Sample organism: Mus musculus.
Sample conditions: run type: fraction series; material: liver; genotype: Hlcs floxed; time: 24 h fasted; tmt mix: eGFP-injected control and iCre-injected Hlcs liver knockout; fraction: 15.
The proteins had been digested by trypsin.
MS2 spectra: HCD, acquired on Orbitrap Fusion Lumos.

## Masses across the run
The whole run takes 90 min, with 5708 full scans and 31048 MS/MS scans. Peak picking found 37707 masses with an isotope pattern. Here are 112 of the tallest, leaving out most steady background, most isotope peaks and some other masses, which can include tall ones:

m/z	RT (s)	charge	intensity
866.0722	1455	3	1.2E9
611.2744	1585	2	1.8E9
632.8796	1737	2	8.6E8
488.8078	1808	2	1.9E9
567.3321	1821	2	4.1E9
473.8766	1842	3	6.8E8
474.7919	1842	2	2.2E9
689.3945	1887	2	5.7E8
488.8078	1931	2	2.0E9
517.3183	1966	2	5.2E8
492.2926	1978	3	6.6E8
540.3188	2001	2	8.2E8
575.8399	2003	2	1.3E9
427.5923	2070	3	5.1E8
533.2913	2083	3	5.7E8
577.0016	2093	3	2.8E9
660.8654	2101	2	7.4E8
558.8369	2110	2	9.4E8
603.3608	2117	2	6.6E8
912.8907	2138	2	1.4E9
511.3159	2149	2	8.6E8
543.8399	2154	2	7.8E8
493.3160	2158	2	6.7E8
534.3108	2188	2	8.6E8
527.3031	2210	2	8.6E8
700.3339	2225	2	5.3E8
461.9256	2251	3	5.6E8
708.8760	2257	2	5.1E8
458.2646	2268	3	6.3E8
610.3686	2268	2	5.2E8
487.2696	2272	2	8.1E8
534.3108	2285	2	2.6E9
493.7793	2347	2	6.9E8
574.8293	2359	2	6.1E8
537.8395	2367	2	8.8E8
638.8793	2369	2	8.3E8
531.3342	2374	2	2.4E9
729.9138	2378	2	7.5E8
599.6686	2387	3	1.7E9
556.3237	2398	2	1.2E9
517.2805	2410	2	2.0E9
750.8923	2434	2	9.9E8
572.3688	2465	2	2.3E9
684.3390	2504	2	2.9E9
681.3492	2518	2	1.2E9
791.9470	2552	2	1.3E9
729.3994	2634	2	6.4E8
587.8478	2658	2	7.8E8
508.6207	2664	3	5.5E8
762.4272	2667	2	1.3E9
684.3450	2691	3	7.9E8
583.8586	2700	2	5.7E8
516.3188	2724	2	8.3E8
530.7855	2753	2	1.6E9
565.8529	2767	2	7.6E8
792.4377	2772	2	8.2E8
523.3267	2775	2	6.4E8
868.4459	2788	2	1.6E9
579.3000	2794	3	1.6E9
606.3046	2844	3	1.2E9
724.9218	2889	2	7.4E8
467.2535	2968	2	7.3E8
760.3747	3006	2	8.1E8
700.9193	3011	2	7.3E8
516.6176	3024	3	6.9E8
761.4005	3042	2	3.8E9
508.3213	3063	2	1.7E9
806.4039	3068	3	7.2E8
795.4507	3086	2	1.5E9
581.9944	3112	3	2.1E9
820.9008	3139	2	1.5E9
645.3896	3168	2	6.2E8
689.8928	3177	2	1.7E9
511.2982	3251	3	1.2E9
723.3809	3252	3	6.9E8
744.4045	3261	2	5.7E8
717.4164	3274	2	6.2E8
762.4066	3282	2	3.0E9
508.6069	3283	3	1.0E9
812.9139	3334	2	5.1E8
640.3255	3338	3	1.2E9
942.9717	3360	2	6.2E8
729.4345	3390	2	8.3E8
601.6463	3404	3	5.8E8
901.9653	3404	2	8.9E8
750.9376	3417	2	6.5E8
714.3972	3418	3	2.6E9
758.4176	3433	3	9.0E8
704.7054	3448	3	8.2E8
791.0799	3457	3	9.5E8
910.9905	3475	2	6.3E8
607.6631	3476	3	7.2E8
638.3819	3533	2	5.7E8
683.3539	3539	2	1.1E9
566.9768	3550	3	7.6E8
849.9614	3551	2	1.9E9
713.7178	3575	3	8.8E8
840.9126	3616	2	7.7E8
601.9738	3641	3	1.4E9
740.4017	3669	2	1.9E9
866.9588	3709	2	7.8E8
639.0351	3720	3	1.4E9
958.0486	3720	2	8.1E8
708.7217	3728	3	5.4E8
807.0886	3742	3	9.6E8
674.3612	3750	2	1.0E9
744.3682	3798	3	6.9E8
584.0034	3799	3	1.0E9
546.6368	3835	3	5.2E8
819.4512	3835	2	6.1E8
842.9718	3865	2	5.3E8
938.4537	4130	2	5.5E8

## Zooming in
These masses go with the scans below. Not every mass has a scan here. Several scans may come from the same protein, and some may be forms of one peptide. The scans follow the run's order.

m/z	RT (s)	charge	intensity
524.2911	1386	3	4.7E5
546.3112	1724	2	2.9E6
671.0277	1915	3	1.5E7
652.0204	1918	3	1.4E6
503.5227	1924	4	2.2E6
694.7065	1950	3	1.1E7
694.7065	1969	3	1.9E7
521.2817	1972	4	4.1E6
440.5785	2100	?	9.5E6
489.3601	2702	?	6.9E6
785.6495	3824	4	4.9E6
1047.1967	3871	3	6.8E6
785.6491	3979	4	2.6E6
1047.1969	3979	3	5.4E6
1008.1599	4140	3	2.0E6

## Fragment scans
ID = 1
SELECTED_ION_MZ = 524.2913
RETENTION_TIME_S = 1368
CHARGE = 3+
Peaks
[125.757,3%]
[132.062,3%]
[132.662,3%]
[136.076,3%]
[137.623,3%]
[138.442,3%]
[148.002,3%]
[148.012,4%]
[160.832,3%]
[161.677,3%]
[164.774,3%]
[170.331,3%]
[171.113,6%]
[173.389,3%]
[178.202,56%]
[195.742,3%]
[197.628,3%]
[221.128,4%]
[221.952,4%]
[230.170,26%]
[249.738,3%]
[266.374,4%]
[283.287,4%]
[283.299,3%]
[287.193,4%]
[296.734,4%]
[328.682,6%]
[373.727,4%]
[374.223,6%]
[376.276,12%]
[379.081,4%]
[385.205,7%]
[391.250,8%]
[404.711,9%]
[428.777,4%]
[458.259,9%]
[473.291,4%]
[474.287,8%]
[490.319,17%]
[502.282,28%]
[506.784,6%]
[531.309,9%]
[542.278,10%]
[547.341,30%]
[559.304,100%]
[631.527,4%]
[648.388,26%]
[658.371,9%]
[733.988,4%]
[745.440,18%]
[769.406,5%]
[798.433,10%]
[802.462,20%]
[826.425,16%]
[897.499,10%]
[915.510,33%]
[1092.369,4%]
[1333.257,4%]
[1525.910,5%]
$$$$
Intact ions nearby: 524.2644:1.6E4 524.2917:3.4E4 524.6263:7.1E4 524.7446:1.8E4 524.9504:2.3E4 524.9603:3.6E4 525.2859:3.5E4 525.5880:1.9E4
Interpreted peaks: 230.170 [whole tag], 287.193 [b1], 374.223 [b2], 376.276 [y1], 458.259 [y7²⁺], 473.291 [y2-NH3], 474.287 [a3], 490.319 [y2], 502.282 [b3], 506.784 [y8²⁺], 531.309 [a4], 542.278 [b4-NH3], 547.341 [y3], 559.304 [b4], 648.388 [y4], 745.440 [y5], 769.406 [b6], 798.433 [a7], 802.462 [y6], 826.425 [b7], 897.499 [y7-H2O], 915.510 [y7]
Peptide matches:
* [+229.1629]-GSQGPP[+15.9949]GPTGNK[+229.1629], probability 90%
Protein: Collectin-12 (Colec12, Q8K4Q8)

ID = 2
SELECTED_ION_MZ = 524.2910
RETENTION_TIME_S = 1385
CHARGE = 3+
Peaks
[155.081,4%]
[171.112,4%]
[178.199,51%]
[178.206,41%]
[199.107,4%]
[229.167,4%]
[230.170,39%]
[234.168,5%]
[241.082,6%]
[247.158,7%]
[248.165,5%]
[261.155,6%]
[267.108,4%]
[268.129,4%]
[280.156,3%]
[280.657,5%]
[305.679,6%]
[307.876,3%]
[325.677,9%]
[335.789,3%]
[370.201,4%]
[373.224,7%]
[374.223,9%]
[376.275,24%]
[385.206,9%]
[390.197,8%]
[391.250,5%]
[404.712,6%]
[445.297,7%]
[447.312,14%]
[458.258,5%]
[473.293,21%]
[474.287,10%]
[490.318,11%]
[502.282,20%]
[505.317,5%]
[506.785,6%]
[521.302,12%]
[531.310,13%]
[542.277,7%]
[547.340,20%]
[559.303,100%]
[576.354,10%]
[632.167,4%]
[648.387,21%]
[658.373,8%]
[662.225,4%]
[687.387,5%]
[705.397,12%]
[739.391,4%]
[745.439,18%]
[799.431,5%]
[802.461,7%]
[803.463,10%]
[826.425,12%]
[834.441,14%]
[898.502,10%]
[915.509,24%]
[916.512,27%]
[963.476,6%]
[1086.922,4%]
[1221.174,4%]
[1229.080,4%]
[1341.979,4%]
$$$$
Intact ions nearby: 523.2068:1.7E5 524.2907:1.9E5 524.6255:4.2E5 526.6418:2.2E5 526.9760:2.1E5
The same precursor as scan 1 and at about the same time. Shared peaks include scan 1's y2, y3, y4, y5, y6, y7, y7²⁺ and y8²⁺.
Interpreted peaks: 155.081 [internal-GP], 171.112 [internal-PT-CO], 199.107 [internal-PT], 230.170 [whole tag], 268.129 [internal-GPP[+15.9949]], 373.224 [y5²⁺], 374.223 [b2], 376.275 [y1], 458.258 [y7²⁺], 473.293 [y2-NH3], 474.287 [a3], 490.318 [y2], 502.282 [b3], 506.785 [y8²⁺], 531.310 [a4], 542.277 [b4-NH3], 547.340 [y3], 559.303 [b4], 648.387 [y4], 745.439 [y5], 802.461 [y6], 826.425 [b7], 915.509 [y7], 916.512 [y7 M+1]
Peptide matches:
* [+229.1629]-GSQGPP[+15.9949]GPTGNK[+229.1629], probability 90%
Protein: Collectin-12 (Colec12, Q8K4Q8)

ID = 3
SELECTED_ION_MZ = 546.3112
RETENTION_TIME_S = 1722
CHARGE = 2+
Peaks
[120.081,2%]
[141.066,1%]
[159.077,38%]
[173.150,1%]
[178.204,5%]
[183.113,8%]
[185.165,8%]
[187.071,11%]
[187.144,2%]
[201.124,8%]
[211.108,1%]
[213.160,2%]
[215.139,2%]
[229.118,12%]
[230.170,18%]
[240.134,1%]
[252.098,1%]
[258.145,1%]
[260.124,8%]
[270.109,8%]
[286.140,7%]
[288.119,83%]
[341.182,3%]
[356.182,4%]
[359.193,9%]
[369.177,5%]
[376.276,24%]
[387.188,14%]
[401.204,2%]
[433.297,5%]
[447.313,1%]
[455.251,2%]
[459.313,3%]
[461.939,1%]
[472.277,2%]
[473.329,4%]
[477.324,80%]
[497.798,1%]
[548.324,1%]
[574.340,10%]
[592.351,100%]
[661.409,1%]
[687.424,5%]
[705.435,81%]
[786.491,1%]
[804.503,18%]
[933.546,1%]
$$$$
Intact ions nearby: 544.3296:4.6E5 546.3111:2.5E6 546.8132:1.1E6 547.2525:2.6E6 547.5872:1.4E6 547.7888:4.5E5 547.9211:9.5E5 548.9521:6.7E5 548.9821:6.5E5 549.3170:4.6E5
Interpreted peaks: 141.066 [b2-H2O], 159.077 [b2], 185.165 [internal-VI-CO], 187.071 [internal-GE], 201.124 [internal-EV-CO], 211.108 [internal-EV-H2O], 213.160 [internal-VI], 229.118 [internal-EV], 230.170 [whole tag], 260.124 [a3], 270.109 [b3-H2O], 286.140 [internal-GEV], 288.119 [b3], 359.193 [a4], 369.177 [b4-H2O], 376.276 [y1], 387.188 [b4], 459.313 [y2-H2O], 477.324 [y2], 574.340 [y3-H2O], 592.351 [y3], 687.424 [y4-H2O], 705.435 [y4], 786.491 [y5-H2O], 804.503 [y5], 933.546 [y6]
Peptide matches:
* TGEVIDTK[+229.1629], probability 99%
Protein: Protein FAM3C (Fam3c, Q91VU0)

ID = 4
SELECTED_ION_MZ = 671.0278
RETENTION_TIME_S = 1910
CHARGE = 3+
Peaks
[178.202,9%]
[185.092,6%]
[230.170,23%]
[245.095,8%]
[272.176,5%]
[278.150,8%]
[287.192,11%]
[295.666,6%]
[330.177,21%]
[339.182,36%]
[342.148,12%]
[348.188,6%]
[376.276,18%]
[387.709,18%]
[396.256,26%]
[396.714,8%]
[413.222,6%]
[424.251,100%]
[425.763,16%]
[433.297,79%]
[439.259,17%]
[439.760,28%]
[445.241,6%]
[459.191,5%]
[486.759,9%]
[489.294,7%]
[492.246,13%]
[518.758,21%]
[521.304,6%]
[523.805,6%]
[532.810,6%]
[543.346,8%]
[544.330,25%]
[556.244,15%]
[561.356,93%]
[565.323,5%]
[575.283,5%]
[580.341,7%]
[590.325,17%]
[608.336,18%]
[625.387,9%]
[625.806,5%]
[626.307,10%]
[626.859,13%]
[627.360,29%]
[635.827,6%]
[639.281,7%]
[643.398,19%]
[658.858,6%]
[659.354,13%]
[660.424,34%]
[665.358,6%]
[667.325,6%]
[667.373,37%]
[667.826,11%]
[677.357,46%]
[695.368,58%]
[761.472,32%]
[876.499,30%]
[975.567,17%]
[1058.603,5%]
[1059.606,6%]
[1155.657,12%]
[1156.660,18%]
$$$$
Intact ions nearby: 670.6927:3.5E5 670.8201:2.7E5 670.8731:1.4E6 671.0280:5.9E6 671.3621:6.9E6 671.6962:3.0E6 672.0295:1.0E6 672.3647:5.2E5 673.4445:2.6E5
Interpreted peaks: 185.092 [internal-PS], 230.170 [whole tag], 245.095 [internal-PM[+15.9949]], 287.192 [b1], 295.666 [b4-H2O²⁺], 339.182 [b5-H2O²⁺], 342.148 [internal-PPM[+15.9949]], 348.188 [b5²⁺], 376.276 [y1], 387.709 [b6-H2O²⁺], 396.256 [a2], 396.714 [b6²⁺], 424.251 [b2], 433.297 [y2], 445.241 [b7²⁺], 459.191 [internal-PM[+15.9949]VD], 518.758 [b8²⁺], 521.304 [b3], 543.346 [y3-H2O], 544.330 [y3-NH3], 556.244 [internal-PPM[+15.9949]VD], 561.356 [y3], 580.341 [a4], 590.325 [b4-H2O], 608.336 [b4], 625.806 [b10²⁺], 626.859 [y10-CH4SO²⁺], 643.398 [y4-NH3], 658.858 [y10²⁺], 660.424 [y4], 665.358 [precursor-NH3³⁺], 667.325 [b11-H2O²⁺], 667.373 [a5], 677.357 [b5-H2O], 695.368 [b5], 761.472 [y5], 876.499 [y6], 975.567 [y7], 1058.603 [y8-CH4SO], 1059.606 [y8-CH4SO M+1], 1155.657 [y9-CH4SO]
Peptide matches:
* [+229.1629]-GHPSSPPM[+15.9949]VDTVQGK[+229.1629], probability 99%
Protein: Carboxylesterase 1E (Ces1e, Q64176)

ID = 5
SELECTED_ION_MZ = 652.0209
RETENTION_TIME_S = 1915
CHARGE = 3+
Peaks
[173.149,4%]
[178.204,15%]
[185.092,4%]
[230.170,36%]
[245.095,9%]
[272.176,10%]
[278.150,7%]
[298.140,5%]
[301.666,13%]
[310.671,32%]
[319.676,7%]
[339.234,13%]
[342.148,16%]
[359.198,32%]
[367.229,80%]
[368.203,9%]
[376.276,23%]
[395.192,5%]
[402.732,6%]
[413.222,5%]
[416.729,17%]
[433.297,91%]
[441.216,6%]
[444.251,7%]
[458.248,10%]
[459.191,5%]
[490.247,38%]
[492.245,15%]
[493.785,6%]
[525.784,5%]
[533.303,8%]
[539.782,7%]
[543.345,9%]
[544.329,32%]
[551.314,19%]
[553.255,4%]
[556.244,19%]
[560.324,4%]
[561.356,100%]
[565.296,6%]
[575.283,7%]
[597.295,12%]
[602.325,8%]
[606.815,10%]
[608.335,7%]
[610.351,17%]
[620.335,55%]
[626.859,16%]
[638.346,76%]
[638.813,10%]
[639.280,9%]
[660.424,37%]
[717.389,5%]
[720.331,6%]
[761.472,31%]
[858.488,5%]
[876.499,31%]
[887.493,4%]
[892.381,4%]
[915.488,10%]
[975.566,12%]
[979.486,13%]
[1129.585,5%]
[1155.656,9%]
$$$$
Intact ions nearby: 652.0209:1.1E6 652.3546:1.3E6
Relative to scan 4, the neutral mass is about 57.02 Da lighter. Recurring here: that scan's y1, y2, y3, y4, y5, y6 and y7. Shifted by that mass, divided by the ion's charge: scan 4's b2 to 367.229 (b1 here), b4 to 551.314 (b3 here), b5 to 638.346 (b4 here), b5²⁺ to 319.676 (b4²⁺ here), b6²⁺ to 368.203 (b5²⁺ here).
Interpreted peaks: 185.092 [internal-PS], 230.170 [whole tag], 245.095 [internal-PM[+15.9949]], 310.671 [b4-H2O²⁺], 319.676 [b4²⁺], 339.234 [a1], 342.148 [internal-PPM[+15.9949]], 359.198 [b5-H2O²⁺], 367.229 [b1], 368.203 [b5²⁺], 376.276 [y1], 416.729 [b6²⁺], 433.297 [y2], 441.216 [internal-PPM[+15.9949]V], 459.191 [internal-PM[+15.9949]VD], 490.247 [b7²⁺], 533.303 [b3-H2O], 539.782 [b8²⁺], 543.345 [y3-H2O], 544.329 [y3-NH3], 551.314 [b3], 556.244 [internal-PPM[+15.9949]VD], 561.356 [y3], 597.295 [b9²⁺], 610.351 [a4], 620.335 [b4-H2O], 638.346 [b4], 638.813 [b10-H2O²⁺], 660.424 [y4], 717.389 [b5-H2O], 761.472 [y5], 858.488 [y6-H2O], 876.499 [y6], 915.488 [b7-CH4SO], 975.566 [y7], 979.486 [b7], 1129.585 [b9-CH4SO], 1155.656 [y9-CH4SO]
Peptide matches:
* [+229.1629]-HPSSPPM[+15.9949]VDTVQGK[+229.1629], probability 99%
Protein: Carboxylesterase 1E (Ces1e, Q64176)

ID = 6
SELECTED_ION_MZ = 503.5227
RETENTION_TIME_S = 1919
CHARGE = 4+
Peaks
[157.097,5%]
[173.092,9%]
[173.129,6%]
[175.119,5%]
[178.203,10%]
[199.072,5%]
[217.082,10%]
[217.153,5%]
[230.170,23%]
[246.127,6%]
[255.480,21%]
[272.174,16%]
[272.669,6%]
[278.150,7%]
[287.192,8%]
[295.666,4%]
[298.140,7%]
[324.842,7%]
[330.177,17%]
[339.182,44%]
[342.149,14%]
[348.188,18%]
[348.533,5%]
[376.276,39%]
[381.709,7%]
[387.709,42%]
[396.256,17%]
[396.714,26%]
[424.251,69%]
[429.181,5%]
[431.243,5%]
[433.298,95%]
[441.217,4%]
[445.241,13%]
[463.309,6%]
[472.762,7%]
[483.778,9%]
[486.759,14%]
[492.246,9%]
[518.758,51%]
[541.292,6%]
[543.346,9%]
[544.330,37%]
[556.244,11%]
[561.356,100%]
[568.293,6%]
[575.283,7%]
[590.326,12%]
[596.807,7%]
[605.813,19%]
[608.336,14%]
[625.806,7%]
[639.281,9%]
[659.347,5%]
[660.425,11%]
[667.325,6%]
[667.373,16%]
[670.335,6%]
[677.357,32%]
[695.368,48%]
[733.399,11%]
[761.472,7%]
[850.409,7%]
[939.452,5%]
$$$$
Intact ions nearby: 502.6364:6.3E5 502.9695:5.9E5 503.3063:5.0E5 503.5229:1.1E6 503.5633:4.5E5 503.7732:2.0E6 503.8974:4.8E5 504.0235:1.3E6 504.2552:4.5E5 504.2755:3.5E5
Same neutral mass as scan 4, in a different charge state and at about the same time. Recurring here: scan 4's b7²⁺, b8²⁺, b10²⁺, y1, y2, y3, y4 and y5.
Interpreted peaks: 199.072 [internal-DT-H2O], 217.082 [internal-DT], 217.153 [y2²⁺], 230.170 [whole tag], 272.669 [y3-NH3²⁺], 287.192 [b1], 295.666 [b4-H2O²⁺], 339.182 [b5-H2O²⁺], 342.149 [internal-PPM[+15.9949]], 348.188 [b5²⁺], 376.276 [y1], 387.709 [b6-H2O²⁺], 396.256 [a2], 396.714 [b6²⁺], 424.251 [b2], 429.181 [internal-SPPM[+15.9949]], 433.298 [y2], 441.217 [internal-PPM[+15.9949]V], 445.241 [b7²⁺], 518.758 [b8²⁺], 543.346 [y3-H2O], 544.330 [y3-NH3], 556.244 [internal-PPM[+15.9949]VD], 561.356 [y3], 568.293 [b9²⁺], 590.326 [b4-H2O], 608.336 [b4], 625.806 [b10²⁺], 660.425 [y4], 667.325 [b11-H2O²⁺], 667.373 [a5], 677.357 [b5-H2O], 695.368 [b5], 761.472 [y5]
Peptide matches:
* [+229.1629]-GHPSSPPM[+15.9949]VDTVQGK[+229.1629], probability 99%
Protein: Carboxylesterase 1E (Ces1e, Q64176)

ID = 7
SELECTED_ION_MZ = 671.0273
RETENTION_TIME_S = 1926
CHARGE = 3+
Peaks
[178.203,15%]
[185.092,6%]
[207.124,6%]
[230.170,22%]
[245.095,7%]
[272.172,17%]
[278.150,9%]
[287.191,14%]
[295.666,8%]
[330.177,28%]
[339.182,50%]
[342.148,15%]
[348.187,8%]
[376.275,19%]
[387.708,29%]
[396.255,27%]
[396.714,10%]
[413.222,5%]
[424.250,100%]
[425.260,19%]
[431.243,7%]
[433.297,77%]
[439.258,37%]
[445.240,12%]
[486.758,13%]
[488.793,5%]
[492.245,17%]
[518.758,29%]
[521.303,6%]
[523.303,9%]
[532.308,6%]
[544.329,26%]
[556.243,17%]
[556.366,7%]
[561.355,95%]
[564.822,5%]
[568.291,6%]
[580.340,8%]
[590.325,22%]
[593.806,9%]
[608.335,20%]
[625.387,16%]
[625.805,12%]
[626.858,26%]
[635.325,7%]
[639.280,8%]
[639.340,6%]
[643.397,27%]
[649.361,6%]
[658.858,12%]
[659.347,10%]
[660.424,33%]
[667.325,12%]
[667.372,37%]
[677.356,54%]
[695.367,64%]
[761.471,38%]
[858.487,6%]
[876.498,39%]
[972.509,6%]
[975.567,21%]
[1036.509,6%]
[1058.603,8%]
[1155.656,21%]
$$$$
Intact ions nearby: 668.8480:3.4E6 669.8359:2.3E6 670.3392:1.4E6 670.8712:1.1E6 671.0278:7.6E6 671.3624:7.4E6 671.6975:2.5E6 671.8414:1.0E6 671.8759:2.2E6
The same precursor as scan 4 and at about the same time. Recurring here: scan 4's y1, y2, y3, y4, y5, y6, y7 and y10²⁺.
Interpreted peaks: 185.092 [internal-PS], 230.170 [whole tag], 245.095 [internal-PM[+15.9949]], 287.191 [b1], 295.666 [b4-H2O²⁺], 339.182 [b5-H2O²⁺], 342.148 [internal-PPM[+15.9949]], 348.187 [b5²⁺], 376.275 [y1], 387.708 [b6-H2O²⁺], 396.255 [a2], 396.714 [b6²⁺], 424.250 [b2], 433.297 [y2], 445.240 [b7²⁺], 518.758 [b8²⁺], 521.303 [b3], 544.329 [y3-NH3], 556.243 [internal-PPM[+15.9949]VD], 561.355 [y3], 568.291 [b9²⁺], 580.340 [a4], 590.325 [b4-H2O], 608.335 [b4], 625.805 [b10²⁺], 626.858 [y10-CH4SO²⁺], 643.397 [y4-NH3], 658.858 [y10²⁺], 660.424 [y4], 667.325 [b11-H2O²⁺], 667.372 [a5], 677.356 [b5-H2O], 695.367 [b5], 761.471 [y5], 858.487 [y6-H2O], 876.498 [y6], 972.509 [b8-CH4SO], 975.567 [y7], 1036.509 [b8], 1058.603 [y8-CH4SO], 1155.656 [y9-CH4SO]
Peptide matches:
* [+229.1629]-GHPSSPPM[+15.9949]VDTVQGK[+229.1629], probability 98%
Protein: Carboxylesterase 1E (Ces1e, Q64176)

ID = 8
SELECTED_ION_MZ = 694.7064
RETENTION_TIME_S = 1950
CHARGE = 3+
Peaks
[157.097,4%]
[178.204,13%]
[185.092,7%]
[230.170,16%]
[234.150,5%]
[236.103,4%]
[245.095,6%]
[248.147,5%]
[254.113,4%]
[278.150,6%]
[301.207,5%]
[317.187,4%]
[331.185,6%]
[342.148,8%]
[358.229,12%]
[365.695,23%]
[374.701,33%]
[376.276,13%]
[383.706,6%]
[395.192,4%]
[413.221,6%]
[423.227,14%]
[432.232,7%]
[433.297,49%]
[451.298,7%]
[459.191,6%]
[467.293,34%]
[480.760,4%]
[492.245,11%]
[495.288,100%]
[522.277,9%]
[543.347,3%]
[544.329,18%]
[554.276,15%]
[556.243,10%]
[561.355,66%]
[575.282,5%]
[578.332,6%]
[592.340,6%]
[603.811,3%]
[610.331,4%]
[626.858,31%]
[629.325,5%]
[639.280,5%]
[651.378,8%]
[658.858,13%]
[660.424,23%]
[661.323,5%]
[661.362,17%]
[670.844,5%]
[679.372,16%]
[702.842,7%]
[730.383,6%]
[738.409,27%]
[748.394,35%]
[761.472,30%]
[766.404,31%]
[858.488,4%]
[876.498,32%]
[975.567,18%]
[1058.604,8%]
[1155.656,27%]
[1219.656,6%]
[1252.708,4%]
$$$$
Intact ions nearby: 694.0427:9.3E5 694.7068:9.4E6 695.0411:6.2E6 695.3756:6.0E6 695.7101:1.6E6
Compared with scan 6, this peptide measures about 71.04 Da heavier. Shared peaks include that scan's y1, y2, y3, y4 and y5. Shifted by that mass, divided by the ion's charge: that scan's b1 to 358.229 (b2 here), b2 to 495.288 (b3 here), b4 to 679.372 (b5 here), b5 to 766.404 (b6 here), b5²⁺ to 383.706 (b6²⁺ here).
Interpreted peaks: 157.097 [internal-PS-CO], 185.092 [internal-PS], 230.170 [whole tag], 245.095 [internal-PM[+15.9949]], 248.147 [b3²⁺], 301.207 [b1], 331.185 [b5-H2O²⁺], 342.148 [internal-PPM[+15.9949]], 358.229 [b2], 374.701 [b6-H2O²⁺], 376.276 [y1], 383.706 [b6²⁺], 423.227 [b7-H2O²⁺], 432.232 [b7²⁺], 433.297 [y2], 459.191 [internal-PM[+15.9949]VD], 467.293 [a3], 480.760 [b8²⁺], 495.288 [b3], 543.347 [y3-H2O], 544.329 [y3-NH3], 554.276 [b9²⁺], 556.243 [internal-PPM[+15.9949]VD], 561.355 [y3], 578.332 [y9-CH4SO²⁺], 592.340 [b4], 603.811 [b10²⁺], 610.331 [y9²⁺], 626.858 [y10-CH4SO²⁺], 651.378 [a5], 658.858 [y10²⁺], 660.424 [y4], 661.323 [b11²⁺], 661.362 [b5-H2O], 679.372 [b5], 702.842 [b12-H2O²⁺], 738.409 [a6], 748.394 [b6-H2O], 761.472 [y5], 766.404 [b6], 858.488 [y6-H2O], 876.498 [y6], 975.567 [y7], 1058.604 [y8-CH4SO], 1155.656 [y9-CH4SO], 1219.656 [y9], 1252.708 [y10-CH4SO]
Peptide matches:
* [+229.1629]-AGHPSSPPM[+15.9949]VDTVQGK[+229.1629], probability 98%
Protein: Carboxylesterase 1E (Ces1e, Q64176)

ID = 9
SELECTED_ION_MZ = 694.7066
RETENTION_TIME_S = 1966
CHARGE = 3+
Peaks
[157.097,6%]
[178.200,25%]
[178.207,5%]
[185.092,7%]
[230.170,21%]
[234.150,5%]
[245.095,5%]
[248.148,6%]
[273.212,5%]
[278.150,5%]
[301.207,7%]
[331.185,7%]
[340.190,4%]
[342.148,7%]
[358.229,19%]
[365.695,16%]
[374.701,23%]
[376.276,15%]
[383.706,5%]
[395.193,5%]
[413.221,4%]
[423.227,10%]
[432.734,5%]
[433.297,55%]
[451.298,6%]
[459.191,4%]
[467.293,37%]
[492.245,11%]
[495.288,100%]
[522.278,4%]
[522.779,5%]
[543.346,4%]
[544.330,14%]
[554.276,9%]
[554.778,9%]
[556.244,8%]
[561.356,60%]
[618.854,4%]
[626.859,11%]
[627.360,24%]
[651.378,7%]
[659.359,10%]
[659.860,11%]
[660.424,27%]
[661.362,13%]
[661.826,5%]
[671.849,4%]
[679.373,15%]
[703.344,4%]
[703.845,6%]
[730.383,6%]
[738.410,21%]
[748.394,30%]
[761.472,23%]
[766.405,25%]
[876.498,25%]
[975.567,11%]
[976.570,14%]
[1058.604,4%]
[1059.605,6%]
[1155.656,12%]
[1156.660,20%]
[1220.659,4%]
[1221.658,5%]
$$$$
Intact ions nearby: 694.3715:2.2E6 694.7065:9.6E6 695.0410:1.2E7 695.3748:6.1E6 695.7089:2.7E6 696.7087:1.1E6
Same precursor as scan 8 and at about the same time. The peaks in common include scan 8's b9²⁺, y1, y2, y3, y4, y5, y6 and y7.
Interpreted peaks: 157.097 [internal-PS-CO], 185.092 [internal-PS], 230.170 [whole tag], 245.095 [internal-PM[+15.9949]], 248.148 [b3²⁺], 273.212 [a1], 301.207 [b1], 331.185 [b5-H2O²⁺], 340.190 [b5²⁺], 342.148 [internal-PPM[+15.9949]], 358.229 [b2], 374.701 [b6-H2O²⁺], 376.276 [y1], 383.706 [b6²⁺], 423.227 [b7-H2O²⁺], 433.297 [y2], 459.191 [internal-PM[+15.9949]VD], 467.293 [a3], 495.288 [b3], 543.346 [y3-H2O], 544.330 [y3-NH3], 554.276 [b9²⁺], 554.778 [b9²⁺ M+1], 556.244 [internal-PPM[+15.9949]VD], 561.356 [y3], 651.378 [a5], 660.424 [y4], 661.362 [b5-H2O], 679.373 [b5], 738.410 [a6], 748.394 [b6-H2O], 761.472 [y5], 766.405 [b6], 876.498 [y6], 975.567 [y7], 1058.604 [y8-CH4SO], 1155.656 [y9-CH4SO]
Peptide matches:
* [+229.1629]-AGHPSSPPM[+15.9949]VDTVQGK[+229.1629], probability 95%
Protein: Carboxylesterase 1E (Ces1e, Q64176)

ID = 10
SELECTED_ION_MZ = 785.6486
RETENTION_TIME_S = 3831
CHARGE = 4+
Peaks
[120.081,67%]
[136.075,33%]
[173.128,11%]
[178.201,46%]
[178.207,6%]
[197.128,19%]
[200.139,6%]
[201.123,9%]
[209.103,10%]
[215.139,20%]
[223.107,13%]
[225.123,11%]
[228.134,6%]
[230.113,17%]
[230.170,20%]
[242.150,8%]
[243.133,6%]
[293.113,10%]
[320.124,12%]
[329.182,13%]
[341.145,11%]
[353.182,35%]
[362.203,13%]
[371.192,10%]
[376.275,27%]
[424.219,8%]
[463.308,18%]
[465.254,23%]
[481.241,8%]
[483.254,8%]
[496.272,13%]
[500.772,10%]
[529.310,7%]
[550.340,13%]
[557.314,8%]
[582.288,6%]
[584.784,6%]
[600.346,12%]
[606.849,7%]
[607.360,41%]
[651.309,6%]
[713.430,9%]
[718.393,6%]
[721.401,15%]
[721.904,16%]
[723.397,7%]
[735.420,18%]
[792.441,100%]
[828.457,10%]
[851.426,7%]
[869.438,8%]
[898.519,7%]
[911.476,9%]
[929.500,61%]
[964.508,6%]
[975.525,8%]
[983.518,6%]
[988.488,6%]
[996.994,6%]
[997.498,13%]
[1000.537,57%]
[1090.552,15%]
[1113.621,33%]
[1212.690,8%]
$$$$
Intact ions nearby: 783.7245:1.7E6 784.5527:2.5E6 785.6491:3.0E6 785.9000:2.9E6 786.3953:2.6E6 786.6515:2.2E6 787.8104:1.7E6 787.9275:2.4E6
Interpreted peaks: 120.081 [imm. F], 136.075 [imm. Y], 173.128 [internal-SL-CO], 200.139 [internal-QV-CO], 201.123 [internal-SL], 209.103 [internal-AH], 215.139 [a2], 225.123 [b2-H2O], 228.134 [internal-QV], 230.113 [internal-TQ], 230.170 [whole tag], 242.150 [internal-LQ], 243.133 [b2], 293.113 [internal-YE], 320.124 [internal-FGD], 329.182 [internal-TQV], 353.182 [b3-H2O], 371.192 [b3], 376.275 [y1], 424.219 [b4-H2O], 463.308 [y2], 465.254 [y7²⁺], 481.241 [b5-H2O], 500.772 [y8²⁺], 550.340 [y3], 557.314 [y9²⁺], 582.288 [b6-H2O], 606.849 [y10²⁺], 607.360 [y4], 718.393 [y5-NH3], 721.401 [y12²⁺], 721.904 [y12²⁺ M+1], 735.420 [y5], 792.441 [y6], 869.438 [b9-H2O], 929.500 [y7], 988.488 [y17-NH3²⁺], 996.994 [y17²⁺], 997.498 [y17²⁺ M+1], 1000.537 [b10], 1113.621 [y9], 1212.690 [y10]
Peptide matches:
* ELQAGTSLSLFGDSYETQVIAHGQGSSK[+229.1629], probability 99%
Protein: 3-hydroxyanthranilate 3,4-dioxygenase (Haao, Q78JT3)

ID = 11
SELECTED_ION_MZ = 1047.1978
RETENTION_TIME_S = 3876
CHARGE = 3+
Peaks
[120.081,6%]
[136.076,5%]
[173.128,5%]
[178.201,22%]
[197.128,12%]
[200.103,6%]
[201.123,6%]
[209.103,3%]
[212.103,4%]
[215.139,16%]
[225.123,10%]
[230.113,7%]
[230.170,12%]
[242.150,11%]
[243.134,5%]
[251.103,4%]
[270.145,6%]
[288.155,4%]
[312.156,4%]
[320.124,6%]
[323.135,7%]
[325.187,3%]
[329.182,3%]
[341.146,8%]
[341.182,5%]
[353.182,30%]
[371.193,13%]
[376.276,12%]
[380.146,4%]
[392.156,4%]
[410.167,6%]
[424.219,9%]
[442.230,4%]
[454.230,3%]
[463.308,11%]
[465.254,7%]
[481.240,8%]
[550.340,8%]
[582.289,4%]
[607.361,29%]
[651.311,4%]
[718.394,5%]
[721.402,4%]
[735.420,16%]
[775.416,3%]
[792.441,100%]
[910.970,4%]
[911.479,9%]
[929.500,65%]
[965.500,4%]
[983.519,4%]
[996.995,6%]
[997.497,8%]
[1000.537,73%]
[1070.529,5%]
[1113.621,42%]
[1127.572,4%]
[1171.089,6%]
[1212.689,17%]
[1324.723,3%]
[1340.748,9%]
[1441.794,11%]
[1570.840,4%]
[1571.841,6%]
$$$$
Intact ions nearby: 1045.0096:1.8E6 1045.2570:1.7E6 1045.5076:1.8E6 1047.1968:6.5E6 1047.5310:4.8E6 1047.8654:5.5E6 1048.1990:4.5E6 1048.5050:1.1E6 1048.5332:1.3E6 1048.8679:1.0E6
The same neutral mass as scan 10, in a different charge state. Shared peaks include scan 10's y5, y6, y7, y7²⁺, y9, y10, y12²⁺ and y17²⁺.
Interpreted peaks: 120.081 [imm. F], 136.076 [imm. Y], 173.128 [internal-SL-CO], 200.103 [internal-QA], 201.123 [internal-SL], 209.103 [internal-AH], 212.103 [internal-TQ-H2O], 215.139 [a2], 225.123 [b2-H2O], 230.113 [internal-TQ], 230.170 [whole tag], 242.150 [internal-LQ], 243.134 [b2], 251.103 [internal-SY], 270.145 [internal-SLS-H2O], 288.155 [internal-SLS], 320.124 [internal-FGD], 329.182 [internal-TQV], 353.182 [b3-H2O], 371.193 [b3], 376.276 [y1], 380.146 [internal-SYE], 424.219 [b4-H2O], 442.230 [b4], 463.308 [y2], 465.254 [y7²⁺], 481.240 [b5-H2O], 550.340 [y3], 582.289 [b6-H2O], 607.361 [y4], 718.394 [y5-NH3], 721.402 [y12²⁺], 735.420 [y5], 775.416 [y6-NH3], 792.441 [y6], 910.970 [y15²⁺], 929.500 [y7], 996.995 [y17²⁺], 997.497 [y17²⁺ M+1], 1000.537 [b10], 1070.529 [y18²⁺], 1113.621 [y9], 1212.689 [y10], 1340.748 [y11], 1441.794 [y12], 1570.840 [y13], 1571.841 [y13 M+1]
Peptide matches:
* ELQAGTSLSLFGDSYETQVIAHGQGSSK[+229.1629], probability 99%
Protein: 3-hydroxyanthranilate 3,4-dioxygenase (Haao, Q78JT3)

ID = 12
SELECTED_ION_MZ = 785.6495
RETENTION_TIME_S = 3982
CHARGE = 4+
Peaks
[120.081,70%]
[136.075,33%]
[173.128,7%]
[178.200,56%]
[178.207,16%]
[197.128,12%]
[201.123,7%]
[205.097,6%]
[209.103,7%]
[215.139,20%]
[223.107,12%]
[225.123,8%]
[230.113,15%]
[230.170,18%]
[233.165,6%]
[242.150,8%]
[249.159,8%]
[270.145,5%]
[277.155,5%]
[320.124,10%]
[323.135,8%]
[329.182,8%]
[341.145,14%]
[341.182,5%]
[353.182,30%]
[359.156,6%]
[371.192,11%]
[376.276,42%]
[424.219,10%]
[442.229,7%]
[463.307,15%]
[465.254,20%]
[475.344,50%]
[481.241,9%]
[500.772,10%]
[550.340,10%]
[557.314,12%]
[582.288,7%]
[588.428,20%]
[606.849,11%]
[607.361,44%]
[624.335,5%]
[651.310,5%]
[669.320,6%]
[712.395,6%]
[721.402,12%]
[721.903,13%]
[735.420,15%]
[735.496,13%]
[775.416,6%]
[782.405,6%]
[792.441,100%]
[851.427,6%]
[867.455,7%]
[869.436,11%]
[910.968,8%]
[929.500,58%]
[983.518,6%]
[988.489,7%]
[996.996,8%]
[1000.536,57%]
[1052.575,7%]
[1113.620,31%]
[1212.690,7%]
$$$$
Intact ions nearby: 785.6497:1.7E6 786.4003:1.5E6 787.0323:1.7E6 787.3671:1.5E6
Same neutral mass as scan 11, at another charge, but 2 min later. Recurring here: that scan's y6, y7, y7²⁺, y9, y10, y12²⁺, y15²⁺ and y17²⁺.
Interpreted peaks: 120.081 [imm. F], 136.075 [imm. Y], 173.128 [internal-SL-CO], 201.123 [internal-SL], 205.097 [internal-FG], 209.103 [internal-AH], 215.139 [a2], 225.123 [b2-H2O], 230.113 [internal-TQ], 230.170 [whole tag], 242.150 [internal-LQ], 320.124 [internal-FGD], 329.182 [internal-TQV], 341.145 [internal-ETQ-H2O], 353.182 [b3-H2O], 359.156 [internal-ETQ], 371.192 [b3], 376.276 [y1], 424.219 [b4-H2O], 442.229 [b4], 463.307 [y2], 465.254 [y7²⁺], 481.241 [b5-H2O], 500.772 [y8²⁺], 550.340 [y3], 557.314 [y9²⁺], 582.288 [b6-H2O], 606.849 [y10²⁺], 607.361 [y4], 669.320 [b7-H2O], 712.395 [y12-H2O²⁺], 721.402 [y12²⁺], 721.903 [y12²⁺ M+1], 735.420 [y5], 775.416 [y6-NH3], 782.405 [b8-H2O], 792.441 [y6], 867.455 [y14²⁺], 869.436 [b9-H2O], 910.968 [y15²⁺], 929.500 [y7], 988.489 [y17-NH3²⁺], 996.996 [y17²⁺], 1000.536 [b10], 1113.620 [y9], 1212.690 [y10]
Peptide matches:
* ELQAGTSLSLFGDSYETQVIAHGQGSSK[+229.1629], probability 99%
Protein: 3-hydroxyanthranilate 3,4-dioxygenase (Haao, Q78JT3)

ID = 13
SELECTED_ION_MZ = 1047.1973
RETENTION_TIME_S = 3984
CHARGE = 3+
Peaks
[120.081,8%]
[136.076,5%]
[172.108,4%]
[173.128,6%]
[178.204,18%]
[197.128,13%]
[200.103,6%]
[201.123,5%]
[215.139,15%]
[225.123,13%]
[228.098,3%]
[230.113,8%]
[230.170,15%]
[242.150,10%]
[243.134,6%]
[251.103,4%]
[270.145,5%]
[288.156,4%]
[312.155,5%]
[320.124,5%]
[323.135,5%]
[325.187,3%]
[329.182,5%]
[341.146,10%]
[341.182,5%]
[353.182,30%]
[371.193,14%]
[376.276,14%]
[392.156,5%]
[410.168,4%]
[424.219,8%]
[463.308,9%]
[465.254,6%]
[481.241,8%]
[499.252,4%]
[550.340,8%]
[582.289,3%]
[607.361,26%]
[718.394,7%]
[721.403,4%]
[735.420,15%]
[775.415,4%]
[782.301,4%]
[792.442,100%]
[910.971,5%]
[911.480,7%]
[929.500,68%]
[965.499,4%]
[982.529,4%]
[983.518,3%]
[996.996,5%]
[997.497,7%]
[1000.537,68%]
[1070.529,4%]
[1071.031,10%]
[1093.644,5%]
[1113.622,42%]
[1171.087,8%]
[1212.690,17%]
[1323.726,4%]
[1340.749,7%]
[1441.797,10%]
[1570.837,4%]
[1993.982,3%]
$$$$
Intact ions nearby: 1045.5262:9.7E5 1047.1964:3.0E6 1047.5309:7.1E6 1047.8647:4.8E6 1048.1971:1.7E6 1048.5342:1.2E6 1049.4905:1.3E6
Same neutral mass as scan 12, in a different charge state and at about the same time. The peaks in common include scan 12's y6, y7, y7²⁺, y9, y10, y12²⁺, y15²⁺ and y17²⁺.
Interpreted peaks: 120.081 [imm. F], 136.076 [imm. Y], 172.108 [internal-QA-CO], 173.128 [internal-SL-CO], 200.103 [internal-QA], 201.123 [internal-SL], 215.139 [a2], 225.123 [b2-H2O], 230.113 [internal-TQ], 230.170 [whole tag], 242.150 [internal-LQ], 243.134 [b2], 251.103 [internal-SY], 270.145 [internal-SLS-H2O], 288.156 [internal-SLS], 320.124 [internal-FGD], 329.182 [internal-TQV], 353.182 [b3-H2O], 371.193 [b3], 376.276 [y1], 424.219 [b4-H2O], 463.308 [y2], 465.254 [y7²⁺], 481.241 [b5-H2O], 499.252 [b5], 550.340 [y3], 582.289 [b6-H2O], 607.361 [y4], 718.394 [y5-NH3], 721.403 [y12²⁺], 735.420 [y5], 775.415 [y6-NH3], 792.442 [y6], 910.971 [y15²⁺], 911.480 [y15²⁺ M+1], 929.500 [y7], 982.529 [b10-H2O], 996.996 [y17²⁺], 997.497 [y17²⁺ M+1], 1000.537 [b10], 1070.529 [y18²⁺], 1071.031 [y18²⁺ M+1], 1113.622 [y9], 1212.690 [y10], 1323.726 [y11-NH3], 1340.749 [y11], 1441.797 [y12], 1570.837 [y13]
Peptide matches:
* ELQAGTSLSLFGDSYETQVIAHGQGSSK[+229.1629], probability 99%
Protein: 3-hydroxyanthranilate 3,4-dioxygenase (Haao, Q78JT3)

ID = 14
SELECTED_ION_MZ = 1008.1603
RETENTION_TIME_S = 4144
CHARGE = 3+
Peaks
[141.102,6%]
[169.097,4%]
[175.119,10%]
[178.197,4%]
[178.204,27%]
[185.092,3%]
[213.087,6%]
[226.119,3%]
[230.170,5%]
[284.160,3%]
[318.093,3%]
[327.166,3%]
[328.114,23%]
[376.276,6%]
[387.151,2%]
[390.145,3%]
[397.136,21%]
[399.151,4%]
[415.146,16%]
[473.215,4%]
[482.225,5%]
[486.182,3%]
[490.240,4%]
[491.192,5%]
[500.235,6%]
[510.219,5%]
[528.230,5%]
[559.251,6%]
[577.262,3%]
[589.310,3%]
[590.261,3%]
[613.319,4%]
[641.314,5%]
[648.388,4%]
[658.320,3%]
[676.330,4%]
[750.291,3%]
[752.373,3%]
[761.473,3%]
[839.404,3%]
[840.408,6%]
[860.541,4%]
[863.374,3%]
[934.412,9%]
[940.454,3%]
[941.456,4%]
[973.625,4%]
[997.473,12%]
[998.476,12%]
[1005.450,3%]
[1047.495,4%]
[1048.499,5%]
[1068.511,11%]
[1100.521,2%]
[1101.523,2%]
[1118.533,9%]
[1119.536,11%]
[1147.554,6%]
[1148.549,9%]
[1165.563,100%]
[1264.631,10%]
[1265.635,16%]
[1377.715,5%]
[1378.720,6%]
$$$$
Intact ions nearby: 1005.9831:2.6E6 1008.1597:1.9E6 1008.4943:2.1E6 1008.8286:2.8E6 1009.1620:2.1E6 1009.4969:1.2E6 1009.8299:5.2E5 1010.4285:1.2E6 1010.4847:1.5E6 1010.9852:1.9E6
Interpreted peaks: 141.102 [internal-AP-CO], 169.097 [internal-AP], 175.119 [y1], 185.092 [internal-PD-CO], 213.087 [internal-PD], 226.119 [internal-PAG], 284.160 [b3-CH4SO], 318.093 [internal-DDS], 327.166 [internal-PAGT], 328.114 [internal-PDD], 390.145 [internal-M[+15.9949]GGQ], 399.151 [internal-APDD], 415.146 [internal-PDDS], 473.215 [y3-NH3], 490.240 [y3], 528.230 [internal-PDDSL], 577.262 [internal-PAGTSY], 589.310 [y4], 590.261 [b6], 641.314 [internal-PDDSLL], 750.291 [b7], 752.373 [y5], 839.404 [y6], 863.374 [b8], 934.412 [b9], 940.454 [y7], 941.456 [y26³⁺], 997.473 [y8], 998.476 [y8 M+1], 1047.495 [b10], 1068.511 [y9], 1100.521 [b11-H2O], 1101.523 [b11-H2O M+1], 1118.533 [b11], 1119.536 [b11 M+1], 1147.554 [y10-H2O], 1165.563 [y10], 1264.631 [y11], 1377.715 [y12], 1378.720 [y12 M+1]
Peptide matches:
* VTM[+15.9949]GGQC[+57.0215]IALAPDDSLLVPAGTSYVWER, probability 99%
Protein: 3-hydroxyanthranilate 3,4-dioxygenase (Haao, Q78JT3)

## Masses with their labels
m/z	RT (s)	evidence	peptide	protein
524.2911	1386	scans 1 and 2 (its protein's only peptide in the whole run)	[+229.1629]-GSQGPP[+15.9949]GPTGNK[+229.1629]	Colec12 (rests on one peptide)
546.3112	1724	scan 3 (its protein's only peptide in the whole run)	TGEVIDTK[+229.1629]	Fam3c (rests on one peptide)
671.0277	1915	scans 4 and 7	[+229.1629]-GHPSSPPM[+15.9949]VDTVQGK[+229.1629]	Ces1e
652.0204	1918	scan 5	[+229.1629]-HPSSPPM[+15.9949]VDTVQGK[+229.1629]	Ces1e
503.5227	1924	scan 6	[+229.1629]-GHPSSPPM[+15.9949]VDTVQGK[+229.1629]	Ces1e
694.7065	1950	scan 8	[+229.1629]-AGHPSSPPM[+15.9949]VDTVQGK[+229.1629]	Ces1e
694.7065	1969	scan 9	[+229.1629]-AGHPSSPPM[+15.9949]VDTVQGK[+229.1629]	Ces1e
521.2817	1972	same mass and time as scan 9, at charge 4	[+229.1629]-AGHPSSPPM[+15.9949]VDTVQGK[+229.1629]	Ces1e
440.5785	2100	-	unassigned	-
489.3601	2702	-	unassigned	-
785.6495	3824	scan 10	ELQAGTSLSLFGDSYETQVIAHGQGSSK[+229.1629]	Haao
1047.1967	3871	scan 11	ELQAGTSLSLFGDSYETQVIAHGQGSSK[+229.1629]	Haao
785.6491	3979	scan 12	ELQAGTSLSLFGDSYETQVIAHGQGSSK[+229.1629]	Haao
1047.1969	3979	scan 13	ELQAGTSLSLFGDSYETQVIAHGQGSSK[+229.1629]	Haao
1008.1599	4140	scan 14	VTM[+15.9949]GGQC[+57.0215]IALAPDDSLLVPAGTSYVWER	Haao

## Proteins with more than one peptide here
- Scans 4, 5, 6, 7, 8 and 9: 3 peptides of Carboxylesterase 1E (Ces1e, Q64176). These scans cover residues 18-33 of its 562 residues.
- Scans 10, 11, 12, 13 and 14: 2 peptides of 3-hydroxyanthranilate 3,4-dioxygenase (Haao, Q78JT3). These scans cover residues 193-220 and 239-266 of its 286 residues.